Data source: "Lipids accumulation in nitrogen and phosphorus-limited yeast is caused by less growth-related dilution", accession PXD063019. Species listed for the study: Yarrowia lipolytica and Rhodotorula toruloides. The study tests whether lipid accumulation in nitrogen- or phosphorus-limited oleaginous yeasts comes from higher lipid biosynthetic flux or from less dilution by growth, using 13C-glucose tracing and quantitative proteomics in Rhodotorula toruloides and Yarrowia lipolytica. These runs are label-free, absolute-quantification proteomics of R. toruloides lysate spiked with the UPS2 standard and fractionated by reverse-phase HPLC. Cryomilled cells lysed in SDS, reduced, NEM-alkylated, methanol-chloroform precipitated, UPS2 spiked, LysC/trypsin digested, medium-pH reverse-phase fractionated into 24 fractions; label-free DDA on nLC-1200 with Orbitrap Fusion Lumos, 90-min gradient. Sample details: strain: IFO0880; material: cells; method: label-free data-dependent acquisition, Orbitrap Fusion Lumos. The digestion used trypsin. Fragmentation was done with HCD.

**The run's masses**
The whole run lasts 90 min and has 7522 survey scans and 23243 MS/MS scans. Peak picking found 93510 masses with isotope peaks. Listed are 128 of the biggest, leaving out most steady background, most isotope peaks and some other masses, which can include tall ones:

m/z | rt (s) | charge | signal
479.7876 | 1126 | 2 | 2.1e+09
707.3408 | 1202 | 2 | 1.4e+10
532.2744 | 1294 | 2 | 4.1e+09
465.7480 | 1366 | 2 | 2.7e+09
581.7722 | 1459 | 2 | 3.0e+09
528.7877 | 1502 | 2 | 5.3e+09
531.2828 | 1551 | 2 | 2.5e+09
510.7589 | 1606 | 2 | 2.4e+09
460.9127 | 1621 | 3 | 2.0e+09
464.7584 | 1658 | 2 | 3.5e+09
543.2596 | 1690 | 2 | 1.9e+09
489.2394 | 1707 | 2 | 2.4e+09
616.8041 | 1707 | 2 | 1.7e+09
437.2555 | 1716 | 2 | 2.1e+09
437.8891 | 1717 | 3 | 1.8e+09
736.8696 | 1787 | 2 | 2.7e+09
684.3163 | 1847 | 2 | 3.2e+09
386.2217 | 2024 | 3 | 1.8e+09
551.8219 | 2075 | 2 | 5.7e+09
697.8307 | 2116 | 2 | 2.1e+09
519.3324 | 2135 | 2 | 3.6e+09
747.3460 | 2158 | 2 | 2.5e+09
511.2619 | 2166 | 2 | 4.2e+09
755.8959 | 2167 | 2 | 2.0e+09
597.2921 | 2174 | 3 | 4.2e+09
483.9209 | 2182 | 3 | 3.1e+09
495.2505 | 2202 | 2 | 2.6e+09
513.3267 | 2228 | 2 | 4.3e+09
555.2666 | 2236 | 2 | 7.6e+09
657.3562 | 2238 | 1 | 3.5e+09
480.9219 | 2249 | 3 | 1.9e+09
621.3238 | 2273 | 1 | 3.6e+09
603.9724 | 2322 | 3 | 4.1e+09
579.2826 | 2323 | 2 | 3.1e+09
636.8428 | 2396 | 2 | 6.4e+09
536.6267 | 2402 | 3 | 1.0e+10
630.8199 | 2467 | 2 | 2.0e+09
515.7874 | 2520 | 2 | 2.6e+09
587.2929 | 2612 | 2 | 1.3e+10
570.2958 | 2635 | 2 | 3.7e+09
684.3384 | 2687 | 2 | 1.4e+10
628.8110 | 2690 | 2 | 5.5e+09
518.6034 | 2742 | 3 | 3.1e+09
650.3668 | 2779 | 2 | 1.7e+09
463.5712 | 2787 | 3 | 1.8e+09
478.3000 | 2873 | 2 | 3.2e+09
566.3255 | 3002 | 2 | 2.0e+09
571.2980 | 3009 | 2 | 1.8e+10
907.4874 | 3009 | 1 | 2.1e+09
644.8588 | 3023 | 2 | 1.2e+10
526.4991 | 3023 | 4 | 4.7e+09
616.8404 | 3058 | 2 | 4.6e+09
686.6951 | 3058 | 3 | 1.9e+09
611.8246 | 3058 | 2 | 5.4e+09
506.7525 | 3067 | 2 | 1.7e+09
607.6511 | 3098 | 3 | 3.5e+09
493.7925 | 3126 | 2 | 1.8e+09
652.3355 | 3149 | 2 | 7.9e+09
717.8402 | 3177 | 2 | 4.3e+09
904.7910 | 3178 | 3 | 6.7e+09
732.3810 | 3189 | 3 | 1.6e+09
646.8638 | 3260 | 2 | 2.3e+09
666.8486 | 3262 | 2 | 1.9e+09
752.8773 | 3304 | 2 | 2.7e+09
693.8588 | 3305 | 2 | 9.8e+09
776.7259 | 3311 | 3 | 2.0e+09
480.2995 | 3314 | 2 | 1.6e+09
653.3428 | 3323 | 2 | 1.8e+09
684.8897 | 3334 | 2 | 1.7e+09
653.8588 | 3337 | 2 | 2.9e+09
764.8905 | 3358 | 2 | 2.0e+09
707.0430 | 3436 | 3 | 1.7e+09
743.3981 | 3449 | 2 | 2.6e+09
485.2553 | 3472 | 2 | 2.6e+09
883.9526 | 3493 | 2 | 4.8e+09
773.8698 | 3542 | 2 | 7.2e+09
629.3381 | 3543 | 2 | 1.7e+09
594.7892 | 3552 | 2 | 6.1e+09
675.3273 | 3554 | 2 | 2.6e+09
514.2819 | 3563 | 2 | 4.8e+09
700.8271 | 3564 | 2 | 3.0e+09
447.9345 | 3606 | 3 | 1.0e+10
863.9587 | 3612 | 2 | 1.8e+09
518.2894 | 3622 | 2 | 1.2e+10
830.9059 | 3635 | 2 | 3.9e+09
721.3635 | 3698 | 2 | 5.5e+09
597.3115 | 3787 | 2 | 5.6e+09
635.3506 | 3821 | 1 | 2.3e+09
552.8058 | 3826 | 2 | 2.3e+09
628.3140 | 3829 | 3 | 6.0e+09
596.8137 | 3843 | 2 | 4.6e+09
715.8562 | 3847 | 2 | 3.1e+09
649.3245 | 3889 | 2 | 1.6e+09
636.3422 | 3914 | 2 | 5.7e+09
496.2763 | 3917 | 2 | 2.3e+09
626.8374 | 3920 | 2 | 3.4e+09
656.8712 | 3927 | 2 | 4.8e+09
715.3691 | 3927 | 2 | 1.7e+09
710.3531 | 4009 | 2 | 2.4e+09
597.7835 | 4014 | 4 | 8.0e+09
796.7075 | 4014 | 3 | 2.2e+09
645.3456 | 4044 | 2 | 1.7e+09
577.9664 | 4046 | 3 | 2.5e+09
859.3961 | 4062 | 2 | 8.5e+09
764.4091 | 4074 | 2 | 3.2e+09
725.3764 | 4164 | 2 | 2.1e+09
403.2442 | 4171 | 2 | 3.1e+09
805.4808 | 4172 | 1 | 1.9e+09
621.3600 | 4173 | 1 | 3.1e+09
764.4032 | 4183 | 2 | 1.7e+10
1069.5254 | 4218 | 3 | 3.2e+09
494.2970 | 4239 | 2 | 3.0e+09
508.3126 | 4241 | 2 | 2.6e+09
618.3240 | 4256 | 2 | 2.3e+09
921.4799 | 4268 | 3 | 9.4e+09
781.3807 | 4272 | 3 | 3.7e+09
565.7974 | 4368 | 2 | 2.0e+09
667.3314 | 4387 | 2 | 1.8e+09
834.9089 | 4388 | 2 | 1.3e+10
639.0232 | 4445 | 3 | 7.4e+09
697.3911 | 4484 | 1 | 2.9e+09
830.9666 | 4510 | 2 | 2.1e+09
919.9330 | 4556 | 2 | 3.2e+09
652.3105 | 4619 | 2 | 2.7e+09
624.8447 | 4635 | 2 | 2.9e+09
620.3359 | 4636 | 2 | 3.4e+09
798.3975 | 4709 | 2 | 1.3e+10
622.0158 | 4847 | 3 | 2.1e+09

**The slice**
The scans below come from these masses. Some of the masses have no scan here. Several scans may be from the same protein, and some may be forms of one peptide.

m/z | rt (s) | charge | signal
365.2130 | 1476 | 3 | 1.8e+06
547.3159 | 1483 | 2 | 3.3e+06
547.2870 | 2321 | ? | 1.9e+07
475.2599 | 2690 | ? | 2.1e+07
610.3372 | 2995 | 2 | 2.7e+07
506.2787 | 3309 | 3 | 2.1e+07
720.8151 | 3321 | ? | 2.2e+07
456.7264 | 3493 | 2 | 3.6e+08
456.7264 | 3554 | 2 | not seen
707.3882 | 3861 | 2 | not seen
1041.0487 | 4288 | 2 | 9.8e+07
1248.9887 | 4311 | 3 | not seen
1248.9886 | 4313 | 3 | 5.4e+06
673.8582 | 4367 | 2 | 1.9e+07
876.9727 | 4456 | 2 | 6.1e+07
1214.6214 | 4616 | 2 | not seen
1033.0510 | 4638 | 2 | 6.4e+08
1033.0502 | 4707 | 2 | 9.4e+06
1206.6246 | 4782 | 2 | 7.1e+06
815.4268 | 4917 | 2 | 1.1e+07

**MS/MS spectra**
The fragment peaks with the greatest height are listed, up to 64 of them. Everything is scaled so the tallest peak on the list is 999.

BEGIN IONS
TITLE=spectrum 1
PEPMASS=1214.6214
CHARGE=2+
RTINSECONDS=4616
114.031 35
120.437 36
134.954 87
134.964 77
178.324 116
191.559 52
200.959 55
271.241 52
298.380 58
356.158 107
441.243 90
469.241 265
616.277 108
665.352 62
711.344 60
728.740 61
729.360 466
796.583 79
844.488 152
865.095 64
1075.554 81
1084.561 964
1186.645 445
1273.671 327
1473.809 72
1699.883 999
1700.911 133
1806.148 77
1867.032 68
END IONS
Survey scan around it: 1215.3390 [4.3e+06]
Fragment annotation: PGSN internal 356.158 | PGSNI internal 469.241 | b6+ 616.277 | b7-H2O+ 711.344 | b7+ 729.360 | y8+ 844.488 | y22-H2O++ 1075.554 | y22++ 1084.561 | y12+ 1186.645 | y13+ 1273.671 | y17+ 1699.883
Suggested sequence: M[+15.9949]LPGSNIPESLSPASSPSLASLTR (confidence 0.90)
From: ubiquitinyl hydrolase 1 (FGENESH: predicted gene_1.391, A0A0K3C7S1)

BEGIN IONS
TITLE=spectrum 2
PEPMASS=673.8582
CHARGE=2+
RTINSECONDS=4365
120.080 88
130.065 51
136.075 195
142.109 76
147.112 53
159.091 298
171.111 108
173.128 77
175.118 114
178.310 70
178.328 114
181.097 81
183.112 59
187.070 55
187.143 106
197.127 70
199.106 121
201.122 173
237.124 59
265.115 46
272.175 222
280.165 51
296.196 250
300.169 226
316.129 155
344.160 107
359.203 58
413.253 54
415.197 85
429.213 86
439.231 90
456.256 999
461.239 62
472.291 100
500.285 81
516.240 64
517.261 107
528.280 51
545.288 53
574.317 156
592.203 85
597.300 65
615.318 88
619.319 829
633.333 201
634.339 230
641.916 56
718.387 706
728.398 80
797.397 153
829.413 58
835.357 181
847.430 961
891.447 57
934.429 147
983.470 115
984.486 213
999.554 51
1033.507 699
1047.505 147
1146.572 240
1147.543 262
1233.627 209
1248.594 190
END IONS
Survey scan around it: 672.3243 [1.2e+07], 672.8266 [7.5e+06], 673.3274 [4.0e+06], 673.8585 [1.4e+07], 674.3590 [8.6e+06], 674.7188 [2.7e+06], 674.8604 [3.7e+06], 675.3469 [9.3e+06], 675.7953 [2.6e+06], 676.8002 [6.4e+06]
Fragment annotation: imm(Y) 136.075 | imm(W) 159.091 | a2+ 173.128 | y1+ 175.118 | b2-H2O+ 183.112 | b2+ 201.122 | LW-CO internal 272.175 | b3-H2O+ 296.196 | LW internal 300.169 | WE internal 316.129 | y3+ 359.203 | WEV internal 415.197 | LWE internal 429.213 | y4-NH3+ 439.231 | y4+ 456.256 | a4+ 472.291 | b4+ 500.285 | y8++ 517.261 | LWEV internal 528.280 | y5+ 619.319 | y6+ 718.387 | b6+ 728.398 | y7-H2O+ 829.413 | y7+ 847.430 | y8+ 1033.507 | y10+ 1233.627
Suggested sequence: ISLWEVYPPSR (confidence 0.99)
From: ASTRA-associated protein 1 (FGENESH: predicted gene_3.59, A0A0K3CAS3)

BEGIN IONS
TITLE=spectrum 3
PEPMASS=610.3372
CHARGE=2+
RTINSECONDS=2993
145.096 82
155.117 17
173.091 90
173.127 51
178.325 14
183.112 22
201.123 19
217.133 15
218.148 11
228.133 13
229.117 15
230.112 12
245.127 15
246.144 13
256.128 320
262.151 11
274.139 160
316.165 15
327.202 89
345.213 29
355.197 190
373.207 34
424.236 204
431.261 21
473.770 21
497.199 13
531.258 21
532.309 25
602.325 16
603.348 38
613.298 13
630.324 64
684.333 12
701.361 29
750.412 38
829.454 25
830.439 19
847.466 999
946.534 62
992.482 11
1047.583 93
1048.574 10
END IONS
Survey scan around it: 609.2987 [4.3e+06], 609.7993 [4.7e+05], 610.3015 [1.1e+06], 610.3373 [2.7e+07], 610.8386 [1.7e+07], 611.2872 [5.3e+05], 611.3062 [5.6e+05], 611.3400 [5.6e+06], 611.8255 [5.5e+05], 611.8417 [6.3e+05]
Fragment annotation: a2+ 145.096 | b2+ 173.091 | y2-NH3+ 201.123 | PF-CO internal 217.133 | y2+ 218.148 | PF internal 245.127 | a3+ 246.144 | b3-H2O+ 256.128 | b3+ 274.139 | PFA internal 316.165 | a4+ 345.213 | b4-H2O+ 355.197 | b4+ 373.207 | y8++ 424.236 | y4+ 431.261 | y9++ 473.770 | PFATN internal 531.258 | y5+ 532.309 | y6+ 603.348 | PFATNV internal 630.324 | y7+ 750.412 | y8-H2O+ 829.454 | y8-NH3+ 830.439 | y8+ 847.466 | y9+ 946.534 | y10+ 1047.583
Suggested sequence: TATVPFATNVAK (confidence 0.99)
From: RPA43 OB domain-containing protein (AAT19DRAFT_11725, A0A2S9ZWE4)

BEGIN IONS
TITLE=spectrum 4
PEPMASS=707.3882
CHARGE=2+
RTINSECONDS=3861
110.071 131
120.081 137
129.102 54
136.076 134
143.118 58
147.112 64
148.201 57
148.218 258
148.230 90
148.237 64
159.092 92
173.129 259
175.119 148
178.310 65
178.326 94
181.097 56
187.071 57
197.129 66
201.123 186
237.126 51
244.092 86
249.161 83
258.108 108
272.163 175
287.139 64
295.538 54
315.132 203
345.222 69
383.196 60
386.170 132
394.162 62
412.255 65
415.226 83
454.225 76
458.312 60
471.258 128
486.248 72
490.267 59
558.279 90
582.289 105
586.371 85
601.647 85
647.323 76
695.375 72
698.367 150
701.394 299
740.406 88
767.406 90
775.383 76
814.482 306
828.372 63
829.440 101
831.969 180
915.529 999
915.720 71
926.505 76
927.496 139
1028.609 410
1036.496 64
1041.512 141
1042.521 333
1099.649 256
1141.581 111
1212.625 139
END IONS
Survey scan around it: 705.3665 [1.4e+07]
Fragment annotation: y1+ 175.119 | GGE internal 244.092 | GEA internal 258.108 | b4+ 315.132 | y3+ 345.222 | b5+ 386.170 | QLAV internal 412.255 | y4+ 458.312 | b7-H2O+ 582.289 | y5+ 586.371 | b8-H2O+ 695.375 | y6+ 701.394 | y7+ 814.482 | y8+ 915.529 | y9+ 1028.609 | y10+ 1099.649
Suggested sequence: AGGEALTLDQLAVR (confidence 0.99)
From: 60S ribosomal protein L18 (B0I71DRAFT_127372, A0A1D8N728, Yarrowia lipolytica)

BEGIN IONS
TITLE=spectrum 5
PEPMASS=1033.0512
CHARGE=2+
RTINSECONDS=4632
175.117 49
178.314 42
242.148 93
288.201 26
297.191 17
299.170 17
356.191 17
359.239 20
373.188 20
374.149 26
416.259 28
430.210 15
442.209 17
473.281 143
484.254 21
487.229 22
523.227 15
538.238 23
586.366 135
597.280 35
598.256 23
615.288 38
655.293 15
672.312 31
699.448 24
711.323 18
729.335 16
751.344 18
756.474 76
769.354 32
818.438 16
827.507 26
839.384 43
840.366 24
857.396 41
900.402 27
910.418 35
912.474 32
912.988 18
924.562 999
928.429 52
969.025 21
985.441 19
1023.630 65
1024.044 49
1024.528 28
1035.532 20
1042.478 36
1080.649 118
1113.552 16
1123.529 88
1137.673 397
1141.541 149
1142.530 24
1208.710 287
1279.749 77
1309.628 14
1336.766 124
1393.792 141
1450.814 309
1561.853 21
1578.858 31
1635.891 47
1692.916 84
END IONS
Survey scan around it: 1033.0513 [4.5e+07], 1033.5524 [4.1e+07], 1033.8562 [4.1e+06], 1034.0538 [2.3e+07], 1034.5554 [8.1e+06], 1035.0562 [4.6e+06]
Fragment annotation: y1+ 175.117 | b3+ 242.148 | y2+ 288.201 | LGGA internal 299.170 | y3+ 359.239 | b4+ 373.188 | MGGQ internal 374.149 | y4+ 416.259 | b5+ 430.210 | y5+ 473.281 | b6+ 487.229 | y6+ 586.366 | b7-H2O+ 597.280 | b7-NH3+ 598.256 | b7+ 615.288 | b8-NH3+ 655.293 | b8+ 672.312 | y7+ 699.448 | b9-H2O+ 711.323 | b9+ 729.335 | y8+ 756.474 | y20++ 818.438 | y9+ 827.507 | b11-H2O+ 839.384 | b11-NH3+ 840.366 | b11+ 857.396 | b12-H2O+ 910.418 | y22++ 912.474 | y10+ 924.562 | b12+ 928.429 | y23++ 969.025 | b13+ 985.441 | y11+ 1023.630 | precursor-H2O++ 1024.044 | precursor-NH3++ 1024.528 | b14+ 1042.478 | y12+ 1080.649 | b15-H2O+ 1123.529 | y13+ 1137.673 | b15+ 1141.541 | y14+ 1208.710 | y15+ 1279.749 | b17+ 1309.628 | y16+ 1336.766 | y17+ 1393.792 | y18+ 1450.814 | y19-NH3+ 1561.853 | y19+ 1578.858 | y20+ 1635.891 | y21+ 1692.916
Suggested sequence: GALMGGQGGGAAGGVPAGILGGALR (confidence 0.99)
From: protein-serine/threonine phosphatase (AAT19DRAFT_10999, A0A2S9ZYL7)

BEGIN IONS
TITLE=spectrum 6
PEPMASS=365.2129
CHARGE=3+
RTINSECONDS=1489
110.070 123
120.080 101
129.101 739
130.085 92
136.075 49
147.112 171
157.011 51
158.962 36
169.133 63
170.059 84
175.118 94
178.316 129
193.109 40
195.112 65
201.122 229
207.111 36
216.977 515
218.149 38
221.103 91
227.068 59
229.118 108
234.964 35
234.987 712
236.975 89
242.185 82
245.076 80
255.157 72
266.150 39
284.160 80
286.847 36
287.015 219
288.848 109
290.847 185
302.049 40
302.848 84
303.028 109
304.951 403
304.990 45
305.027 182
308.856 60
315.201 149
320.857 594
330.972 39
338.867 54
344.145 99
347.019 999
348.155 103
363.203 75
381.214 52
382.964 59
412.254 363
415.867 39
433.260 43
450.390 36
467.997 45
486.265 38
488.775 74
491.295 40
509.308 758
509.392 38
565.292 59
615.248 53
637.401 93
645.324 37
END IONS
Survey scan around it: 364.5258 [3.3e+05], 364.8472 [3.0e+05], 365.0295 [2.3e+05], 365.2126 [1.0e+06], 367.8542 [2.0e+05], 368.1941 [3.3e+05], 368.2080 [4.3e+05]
Fragment annotation: y1-H2O+ 129.101 | y1-NH3+ 130.085 | y1+ 147.112 | a2+ 201.122 | y2+ 218.149 | b2+ 229.118 | y5++ 255.157 | PPA internal 266.150 | b5-H2O++ 284.160 | y3+ 315.201 | b3+ 344.145 | PPPA internal 363.203 | b7-H2O++ 381.214 | y4+ 412.254 | y8++ 433.260 | y9-H2O++ 488.775 | y5+ 509.308 | y6+ 637.401
Suggested sequence: VEDLKPPPAK (confidence 0.99)
From: BY PROTMAP: gi|472583875|gb|EMS21491.1| ARID/BRIGHT DNA-binding domain containing protein [Rhodosporidium toruloides NP11] gi|647403639|emb|CDR49728.1| RHTO0S31e00254g1_1 [Rhodosporidium toruloides] (FGENESH: predicted gene_16.57, A0A0K3CRP0)

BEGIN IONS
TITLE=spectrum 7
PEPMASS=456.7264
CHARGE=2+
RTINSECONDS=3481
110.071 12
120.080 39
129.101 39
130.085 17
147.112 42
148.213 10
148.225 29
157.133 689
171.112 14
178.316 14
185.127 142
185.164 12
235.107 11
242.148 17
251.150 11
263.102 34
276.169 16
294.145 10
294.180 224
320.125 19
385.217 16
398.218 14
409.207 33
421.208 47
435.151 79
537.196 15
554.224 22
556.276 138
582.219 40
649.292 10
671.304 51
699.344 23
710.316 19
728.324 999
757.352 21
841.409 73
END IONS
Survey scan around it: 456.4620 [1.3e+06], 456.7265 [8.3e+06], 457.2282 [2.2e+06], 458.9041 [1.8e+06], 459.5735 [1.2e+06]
Fragment annotation: imm(F) 120.080 | y1-H2O+ 129.101 | y1-NH3+ 130.085 | y1+ 147.112 | a2+ 157.133 | LG internal 171.112 | b2+ 185.127 | DF-CO internal 235.107 | b3+ 242.148 | DF internal 263.102 | y2-H2O+ 276.169 | y2+ 294.180 | GDF internal 320.125 | y3+ 409.207 | y7++ 421.208 | GDFD internal 435.151 | y4+ 556.276 | y5+ 671.304 | y6-H2O+ 710.316 | y6+ 728.324 | y7+ 841.409
Suggested sequence: ALGDFDFK (confidence 0.80); else AIGDFDFK (confidence 0.20)
From: protein-serine/threonine phosphatase (AAT19DRAFT_10999, A0A2S9ZYL7)

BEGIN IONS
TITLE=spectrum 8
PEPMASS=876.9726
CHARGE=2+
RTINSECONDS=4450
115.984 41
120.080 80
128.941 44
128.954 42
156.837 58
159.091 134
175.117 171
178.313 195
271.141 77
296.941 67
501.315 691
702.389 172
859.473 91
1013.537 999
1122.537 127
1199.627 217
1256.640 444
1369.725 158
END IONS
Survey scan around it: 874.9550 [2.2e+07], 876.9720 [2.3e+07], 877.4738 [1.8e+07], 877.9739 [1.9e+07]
Fragment annotation: imm(W) 159.091 | y1+ 175.117 | AAQ internal 271.141 | y7+ 702.389 | y10+ 1013.537 | y11+ 1199.627 | y12+ 1256.640 | y13+ 1369.725
Suggested sequence: IAAQLGWPVDASANALR (confidence 0.90)
From: BY PROTMAP: gi|472583875|gb|EMS21491.1| ARID/BRIGHT DNA-binding domain containing protein [Rhodosporidium toruloides NP11] gi|647403639|emb|CDR49728.1| RHTO0S31e00254g1_1 [Rhodosporidium toruloides] (FGENESH: predicted gene_16.57, A0A0K3CRP0)

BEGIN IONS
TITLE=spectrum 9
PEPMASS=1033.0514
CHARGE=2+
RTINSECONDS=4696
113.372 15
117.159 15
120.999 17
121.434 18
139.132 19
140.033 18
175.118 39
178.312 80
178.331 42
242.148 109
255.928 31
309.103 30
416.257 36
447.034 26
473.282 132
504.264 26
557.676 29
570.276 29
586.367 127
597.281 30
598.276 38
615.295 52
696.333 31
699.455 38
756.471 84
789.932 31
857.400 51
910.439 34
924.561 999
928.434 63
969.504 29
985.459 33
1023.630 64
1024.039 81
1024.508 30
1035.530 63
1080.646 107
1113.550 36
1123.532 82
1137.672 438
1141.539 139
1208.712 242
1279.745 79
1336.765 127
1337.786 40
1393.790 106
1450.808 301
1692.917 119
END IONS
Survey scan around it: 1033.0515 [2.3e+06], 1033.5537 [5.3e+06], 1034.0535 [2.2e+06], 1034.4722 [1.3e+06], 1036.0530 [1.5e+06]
The same precursor as scan 5. Recurring here: scan 5's y12+, y13+, y14+, y15+, y16+, y17+, y18+ and y21+.
Fragment annotation: y1+ 175.118 | b3+ 242.148 | y4+ 416.257 | y5+ 473.282 | y6+ 586.367 | b7-H2O+ 597.281 | b7+ 615.295 | y7+ 699.455 | y8+ 756.471 | y19++ 789.932 | b11+ 857.400 | y10+ 924.561 | b12+ 928.434 | b13+ 985.459 | y11+ 1023.630 | precursor-H2O++ 1024.039 | y12+ 1080.646 | a15+ 1113.550 | b15-H2O+ 1123.532 | y13+ 1137.672 | b15+ 1141.539 | y14+ 1208.712 | y15+ 1279.745 | y16+ 1336.765 | y17+ 1393.790 | y18+ 1450.808 | y21+ 1692.917
Suggested sequence: GALMGGQGGGAAGGVPAGILGGALR (confidence 0.99)
From: protein-serine/threonine phosphatase (AAT19DRAFT_10999, A0A2S9ZYL7)

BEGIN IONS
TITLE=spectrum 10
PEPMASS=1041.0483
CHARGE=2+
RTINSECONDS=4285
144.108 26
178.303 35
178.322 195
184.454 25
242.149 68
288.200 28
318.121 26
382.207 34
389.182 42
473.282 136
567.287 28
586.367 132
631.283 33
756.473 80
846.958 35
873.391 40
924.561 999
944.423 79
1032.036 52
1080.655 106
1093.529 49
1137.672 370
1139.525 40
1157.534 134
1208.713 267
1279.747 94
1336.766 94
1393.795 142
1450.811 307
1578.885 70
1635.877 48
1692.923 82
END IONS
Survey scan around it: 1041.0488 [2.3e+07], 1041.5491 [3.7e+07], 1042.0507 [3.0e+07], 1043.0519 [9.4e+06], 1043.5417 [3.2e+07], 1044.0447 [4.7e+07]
Against scan 9, the neutral mass is about 15.99 Da heavier. Recurring here: scan 9's y12+, y13+, y14+, y15+, y16+, y17+, y18+ and y21+. Moved by the same mass: scan 9's b7+ to 631.283, b11+ to 873.391, b12+ to 944.423, b15+ to 1157.534.
Fragment annotation: b3+ 242.149 | y2+ 288.200 | b5-CH4SO+ 382.207 | b4+ 389.182 | y5+ 473.282 | b7-CH4SO+ 567.287 | y6+ 586.367 | b7+ 631.283 | y8+ 756.473 | y21++ 846.958 | b11+ 873.391 | y10+ 924.561 | b12+ 944.423 | precursor-H2O++ 1032.036 | y12+ 1080.655 | y13+ 1137.672 | b15-H2O+ 1139.525 | b15+ 1157.534 | y14+ 1208.713 | y15+ 1279.747 | y16+ 1336.766 | y17+ 1393.795 | y18+ 1450.811 | y19+ 1578.885 | y20+ 1635.877 | y21+ 1692.923
Suggested sequence: GALM[+15.9949]GGQGGGAAGGVPAGILGGALR (confidence 0.99)
From: protein-serine/threonine phosphatase (AAT19DRAFT_10999, A0A2S9ZYL7)

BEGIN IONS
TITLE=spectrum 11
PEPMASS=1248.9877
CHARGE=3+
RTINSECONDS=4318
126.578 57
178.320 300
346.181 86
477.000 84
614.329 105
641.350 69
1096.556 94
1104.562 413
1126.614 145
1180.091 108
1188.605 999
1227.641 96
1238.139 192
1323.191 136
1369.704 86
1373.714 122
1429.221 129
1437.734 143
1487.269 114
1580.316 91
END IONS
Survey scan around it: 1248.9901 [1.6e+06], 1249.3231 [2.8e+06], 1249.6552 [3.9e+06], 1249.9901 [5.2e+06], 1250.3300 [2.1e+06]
Fragment annotation: b3+ 346.181 | y10++ 614.329 | y20++ 1104.562 | y9+ 1126.614 | y22-NH3++ 1180.091 | y22++ 1188.605 | y10+ 1227.641 | y23++ 1238.139 | y25++ 1323.191 | y26++ 1373.714 | y27-NH3++ 1429.221 | y27++ 1437.734 | y28++ 1487.269
Suggested sequence: TLMLQNAVQTGLVPAPGQNGGQTQITPQQRPMLEK (confidence 0.90)
From: BY PROTMAP: gi|472583875|gb|EMS21491.1| ARID/BRIGHT DNA-binding domain containing protein [Rhodosporidium toruloides NP11] gi|647403639|emb|CDR49728.1| RHTO0S31e00254g1_1 [Rhodosporidium toruloides] (FGENESH: predicted gene_16.57, A0A0K3CRP0)

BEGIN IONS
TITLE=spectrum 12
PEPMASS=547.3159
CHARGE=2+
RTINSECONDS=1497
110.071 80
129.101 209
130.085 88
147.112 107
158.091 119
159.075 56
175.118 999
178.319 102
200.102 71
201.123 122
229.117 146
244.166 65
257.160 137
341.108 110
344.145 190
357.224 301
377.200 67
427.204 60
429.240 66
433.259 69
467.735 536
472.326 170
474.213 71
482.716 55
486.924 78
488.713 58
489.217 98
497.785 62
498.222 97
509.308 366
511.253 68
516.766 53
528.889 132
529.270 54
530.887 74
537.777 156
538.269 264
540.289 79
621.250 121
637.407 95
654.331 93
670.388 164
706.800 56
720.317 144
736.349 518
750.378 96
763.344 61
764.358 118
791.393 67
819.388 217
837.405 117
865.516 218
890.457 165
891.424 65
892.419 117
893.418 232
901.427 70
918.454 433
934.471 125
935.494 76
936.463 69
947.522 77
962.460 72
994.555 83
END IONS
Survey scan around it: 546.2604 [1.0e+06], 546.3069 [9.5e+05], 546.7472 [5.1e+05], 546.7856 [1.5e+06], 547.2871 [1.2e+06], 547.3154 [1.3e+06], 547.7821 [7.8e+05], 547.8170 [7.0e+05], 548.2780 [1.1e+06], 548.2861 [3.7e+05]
Same neutral mass as scan 6, at another charge and at about the same time. Recurring here: scan 6's b2+, b3+, y1+, y5+, y6+ and y8++.
Fragment annotation: y1-H2O+ 129.101 | y1-NH3+ 130.085 | y1+ 147.112 | a2+ 201.123 | b2+ 229.117 | b3+ 344.145 | y8++ 433.259 | y9++ 497.785 | y5+ 509.308 | y6+ 637.407 | y8+ 865.516 | b9+ 947.522 | y9+ 994.555
Suggested sequence: VEDLKPPPAK (confidence 0.99)
From: BY PROTMAP: gi|472583875|gb|EMS21491.1| ARID/BRIGHT DNA-binding domain containing protein [Rhodosporidium toruloides NP11] gi|647403639|emb|CDR49728.1| RHTO0S31e00254g1_1 [Rhodosporidium toruloides] (FGENESH: predicted gene_16.57, A0A0K3CRP0)

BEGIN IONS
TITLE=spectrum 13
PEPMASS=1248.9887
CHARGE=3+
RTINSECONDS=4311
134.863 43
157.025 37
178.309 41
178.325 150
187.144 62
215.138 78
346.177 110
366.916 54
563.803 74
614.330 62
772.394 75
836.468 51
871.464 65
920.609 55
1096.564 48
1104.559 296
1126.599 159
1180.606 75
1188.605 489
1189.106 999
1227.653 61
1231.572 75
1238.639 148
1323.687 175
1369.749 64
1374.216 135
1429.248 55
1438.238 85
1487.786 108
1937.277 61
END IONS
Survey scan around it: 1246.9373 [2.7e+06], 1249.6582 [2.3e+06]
Same precursor as scan 11 and at about the same time. Recurring here: scan 11's b3+, y9+, y10+, y10++, y20++ and y22++.
Fragment annotation: a2+ 187.144 | b2+ 215.138 | b3+ 346.177 | y9++ 563.803 | y10++ 614.330 | b7+ 772.394 | b8+ 871.464 | y20++ 1104.559 | y9+ 1126.599 | y22++ 1188.605 | y22++ M+1 1189.106 | y10+ 1227.653 | b13+ 1369.749
Suggested sequence: TLMLQNAVQTGLVPAPGQNGGQTQITPQQRPMLEK (confidence 0.60); else anything else (confidence 0.40)
From: BY PROTMAP: gi|472583875|gb|EMS21491.1| ARID/BRIGHT DNA-binding domain containing protein [Rhodosporidium toruloides NP11] gi|647403639|emb|CDR49728.1| RHTO0S31e00254g1_1 [Rhodosporidium toruloides] (FGENESH: predicted gene_16.57, A0A0K3CRP0), if the peptide is right

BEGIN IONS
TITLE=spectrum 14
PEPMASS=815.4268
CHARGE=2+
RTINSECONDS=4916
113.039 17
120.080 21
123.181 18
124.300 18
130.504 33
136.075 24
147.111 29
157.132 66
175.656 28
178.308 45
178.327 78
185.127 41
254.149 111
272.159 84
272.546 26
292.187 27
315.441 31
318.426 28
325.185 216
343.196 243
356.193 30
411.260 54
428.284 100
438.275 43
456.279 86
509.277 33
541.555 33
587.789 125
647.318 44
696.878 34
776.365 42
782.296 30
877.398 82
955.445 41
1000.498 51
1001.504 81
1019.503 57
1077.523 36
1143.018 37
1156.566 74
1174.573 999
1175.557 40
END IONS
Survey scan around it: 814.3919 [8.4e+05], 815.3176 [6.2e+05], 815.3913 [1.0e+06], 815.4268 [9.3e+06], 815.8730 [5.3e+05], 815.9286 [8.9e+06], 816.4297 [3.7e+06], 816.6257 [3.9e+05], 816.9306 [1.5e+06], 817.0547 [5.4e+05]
Fragment annotation: imm(F) 120.080 | a2+ 157.132 | b2+ 185.127 | b3-H2O+ 254.149 | b3+ 272.159 | b4-H2O+ 325.185 | b4+ 343.196 | y3+ 356.193 | LPSL internal 411.260 | a5+ 428.284 | b5-H2O+ 438.275 | b5+ 456.279 | y11++ 587.789 | y6+ 647.318 | y7+ 776.365 | y8+ 877.398 | y10+ 1077.523 | y11-H2O+ 1156.566 | y11+ 1174.573
Suggested sequence: ALSALPSLTESGFSLH (confidence 0.99)
From: ATP-dependent RNA helicase (AAT19DRAFT_9022, A0A2T0AIY2)

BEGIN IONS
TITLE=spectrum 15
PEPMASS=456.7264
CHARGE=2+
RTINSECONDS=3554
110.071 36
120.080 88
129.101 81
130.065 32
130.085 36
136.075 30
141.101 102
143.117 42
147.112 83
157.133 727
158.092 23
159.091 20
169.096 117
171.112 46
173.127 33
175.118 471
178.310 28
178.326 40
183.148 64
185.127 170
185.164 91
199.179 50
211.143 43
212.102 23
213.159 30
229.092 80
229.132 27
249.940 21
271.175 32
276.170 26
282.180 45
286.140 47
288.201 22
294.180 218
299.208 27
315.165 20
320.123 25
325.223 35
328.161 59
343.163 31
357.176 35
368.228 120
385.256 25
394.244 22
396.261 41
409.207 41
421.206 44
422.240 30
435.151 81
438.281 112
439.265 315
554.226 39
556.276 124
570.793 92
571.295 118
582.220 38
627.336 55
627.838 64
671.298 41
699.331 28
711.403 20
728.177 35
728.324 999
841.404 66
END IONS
Fragment annotation: imm(F) 120.080 | y1-H2O+ 129.101 | y1-NH3+ 130.085 | LG-CO internal 143.117 | y1+ 147.112 | a2+ 157.133 | LG internal 171.112 | b2+ 185.127 | y2-H2O+ 276.170 | LGD internal 286.140 | y2+ 294.180 | GDF internal 320.123 | b4+ 357.176 | y3+ 409.207 | y7++ 421.206 | GDFD internal 435.151 | y4+ 556.276 | y5+ 671.298 | y6+ 728.324 | y7+ 841.404
Suggested sequence: ALGDFDFK (confidence 0.80); else AIGDFDFK (confidence 0.20)
From: protein-serine/threonine phosphatase (AAT19DRAFT_10999, A0A2S9ZYL7)

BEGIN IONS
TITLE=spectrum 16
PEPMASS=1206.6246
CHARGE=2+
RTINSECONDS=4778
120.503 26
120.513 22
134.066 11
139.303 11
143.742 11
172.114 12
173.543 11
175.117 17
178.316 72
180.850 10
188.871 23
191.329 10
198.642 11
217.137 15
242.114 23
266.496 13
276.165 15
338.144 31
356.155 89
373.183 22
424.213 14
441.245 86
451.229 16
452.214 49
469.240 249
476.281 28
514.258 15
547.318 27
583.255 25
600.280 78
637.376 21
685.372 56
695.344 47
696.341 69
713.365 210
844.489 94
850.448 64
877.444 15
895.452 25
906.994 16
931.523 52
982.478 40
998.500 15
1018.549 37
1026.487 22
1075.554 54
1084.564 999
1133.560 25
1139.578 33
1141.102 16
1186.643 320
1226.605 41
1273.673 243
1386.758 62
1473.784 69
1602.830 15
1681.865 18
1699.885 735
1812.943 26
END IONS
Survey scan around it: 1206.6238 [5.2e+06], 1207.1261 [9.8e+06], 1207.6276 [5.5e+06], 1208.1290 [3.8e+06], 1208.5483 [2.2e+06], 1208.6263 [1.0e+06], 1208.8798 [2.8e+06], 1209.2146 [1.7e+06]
Compared with scan 1, the neutral mass is about 15.99 Da lighter. Recurring here: that scan's y8+, y12+, y13+, y17+ and y22++. Moved by the same mass: that scan's b6+ to 600.280, b7+ to 713.365.
Fragment annotation: y1+ 175.117 | a2+ 217.137 | PGS internal 242.114 | y2+ 276.165 | PGSN internal 356.155 | PGSNI internal 469.240 | y4+ 476.281 | y5+ 547.318 | b6-NH3+ 583.255 | b6+ 600.280 | y14-NH3++ 685.372 | b7-NH3+ 696.341 | b7+ 713.365 | y8+ 844.489 | y17++ 850.448 | y18++ 906.994 | y9+ 931.523 | a10+ 998.500 | y10+ 1018.549 | b10+ 1026.487 | y22-H2O++ 1075.554 | y22++ 1084.564 | b11+ 1139.578 | y23++ 1141.102 | y12+ 1186.643 | b12+ 1226.605 | y13+ 1273.673 | y14+ 1386.758 | y15+ 1473.784 | y16+ 1602.830 | y17-H2O+ 1681.865 | y17+ 1699.885
Suggested sequence: MLPGSNIPESLSPASSPSLASLTR (confidence 0.99)
From: ubiquitinyl hydrolase 1 (FGENESH: predicted gene_1.391, A0A0K3C7S1)

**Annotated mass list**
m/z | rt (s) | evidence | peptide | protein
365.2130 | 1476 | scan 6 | VEDLKPPPAK | BY PROTMAP: gi|472583875|gb|EMS21491.1| ARID/BRIGHT DNA-binding domain containing protein [Rhodosporidium toruloides NP11] gi|647403639|emb|CDR49728.1| RHTO0S31e00254g1_1 [Rhodosporidium toruloides] (A0A0K3CRP0)
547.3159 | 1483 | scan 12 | VEDLKPPPAK | BY PROTMAP: gi|472583875|gb|EMS21491.1| ARID/BRIGHT DNA-binding domain containing protein [Rhodosporidium toruloides NP11] gi|647403639|emb|CDR49728.1| RHTO0S31e00254g1_1 [Rhodosporidium toruloides] (A0A0K3CRP0)
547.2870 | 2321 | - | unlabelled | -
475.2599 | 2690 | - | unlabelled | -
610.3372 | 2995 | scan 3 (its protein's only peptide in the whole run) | TATVPFATNVAK | RPA43 OB domain-containing protein (A0A2S9ZWE4) (rests on one peptide)
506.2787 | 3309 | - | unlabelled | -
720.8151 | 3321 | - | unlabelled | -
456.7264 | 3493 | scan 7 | ALGDFDFK (I or L uncertain) | protein-serine/threonine phosphatase (A0A2S9ZYL7)
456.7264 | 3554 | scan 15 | ALGDFDFK (I or L uncertain) | protein-serine/threonine phosphatase (A0A2S9ZYL7)
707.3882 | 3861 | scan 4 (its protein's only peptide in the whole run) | AGGEALTLDQLAVR | 60S ribosomal protein L18 (A0A1D8N728) (rests on one peptide)
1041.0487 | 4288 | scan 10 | GALM[+15.9949]GGQGGGAAGGVPAGILGGALR | protein-serine/threonine phosphatase (A0A2S9ZYL7)
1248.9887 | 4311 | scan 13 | TLMLQNAVQTGLVPAPGQNGGQTQITPQQRPMLEK (uncertain) | BY PROTMAP: gi|472583875|gb|EMS21491.1| ARID/BRIGHT DNA-binding domain containing protein [Rhodosporidium toruloides NP11] gi|647403639|emb|CDR49728.1| RHTO0S31e00254g1_1 [Rhodosporidium toruloides] (A0A0K3CRP0), if the peptide is right
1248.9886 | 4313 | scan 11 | TLMLQNAVQTGLVPAPGQNGGQTQITPQQRPMLEK | BY PROTMAP: gi|472583875|gb|EMS21491.1| ARID/BRIGHT DNA-binding domain containing protein [Rhodosporidium toruloides NP11] gi|647403639|emb|CDR49728.1| RHTO0S31e00254g1_1 [Rhodosporidium toruloides] (A0A0K3CRP0)
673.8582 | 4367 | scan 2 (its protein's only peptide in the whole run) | ISLWEVYPPSR | ASTRA-associated protein 1 (A0A0K3CAS3) (rests on one peptide)
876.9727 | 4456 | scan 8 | IAAQLGWPVDASANALR | BY PROTMAP: gi|472583875|gb|EMS21491.1| ARID/BRIGHT DNA-binding domain containing protein [Rhodosporidium toruloides NP11] gi|647403639|emb|CDR49728.1| RHTO0S31e00254g1_1 [Rhodosporidium toruloides] (A0A0K3CRP0)
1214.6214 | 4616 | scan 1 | M[+15.9949]LPGSNIPESLSPASSPSLASLTR | ubiquitinyl hydrolase 1 (A0A0K3C7S1)
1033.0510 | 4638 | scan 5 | GALMGGQGGGAAGGVPAGILGGALR | protein-serine/threonine phosphatase (A0A2S9ZYL7)
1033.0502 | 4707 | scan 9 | GALMGGQGGGAAGGVPAGILGGALR | protein-serine/threonine phosphatase (A0A2S9ZYL7)
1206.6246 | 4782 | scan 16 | MLPGSNIPESLSPASSPSLASLTR | ubiquitinyl hydrolase 1 (A0A0K3C7S1)
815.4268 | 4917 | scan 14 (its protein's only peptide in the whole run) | ALSALPSLTESGFSLH | ATP-dependent RNA helicase (A0A2T0AIY2) (rests on one peptide)

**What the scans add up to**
- Scans 5, 7, 9, 10 and 15: 2 peptides of protein-serine/threonine phosphatase (AAT19DRAFT_10999, A0A2S9ZYL7). These scans cover residues 225-232 and 367-391 of its 498 residues.
- Scans 6, 8, 11 and 12: 3 peptides of BY PROTMAP: gi|472583875|gb|EMS21491.1| ARID/BRIGHT DNA-binding domain containing protein [Rhodosporidium toruloides NP11] gi|647403639|emb|CDR49728.1| RHTO0S31e00254g1_1 [Rhodosporidium toruloides] (FGENESH: predicted gene_16.57, A0A0K3CRP0). These scans cover residues 213-247, 473-489 and 796-805 of its 1136 residues. Scan 13 may belong here too.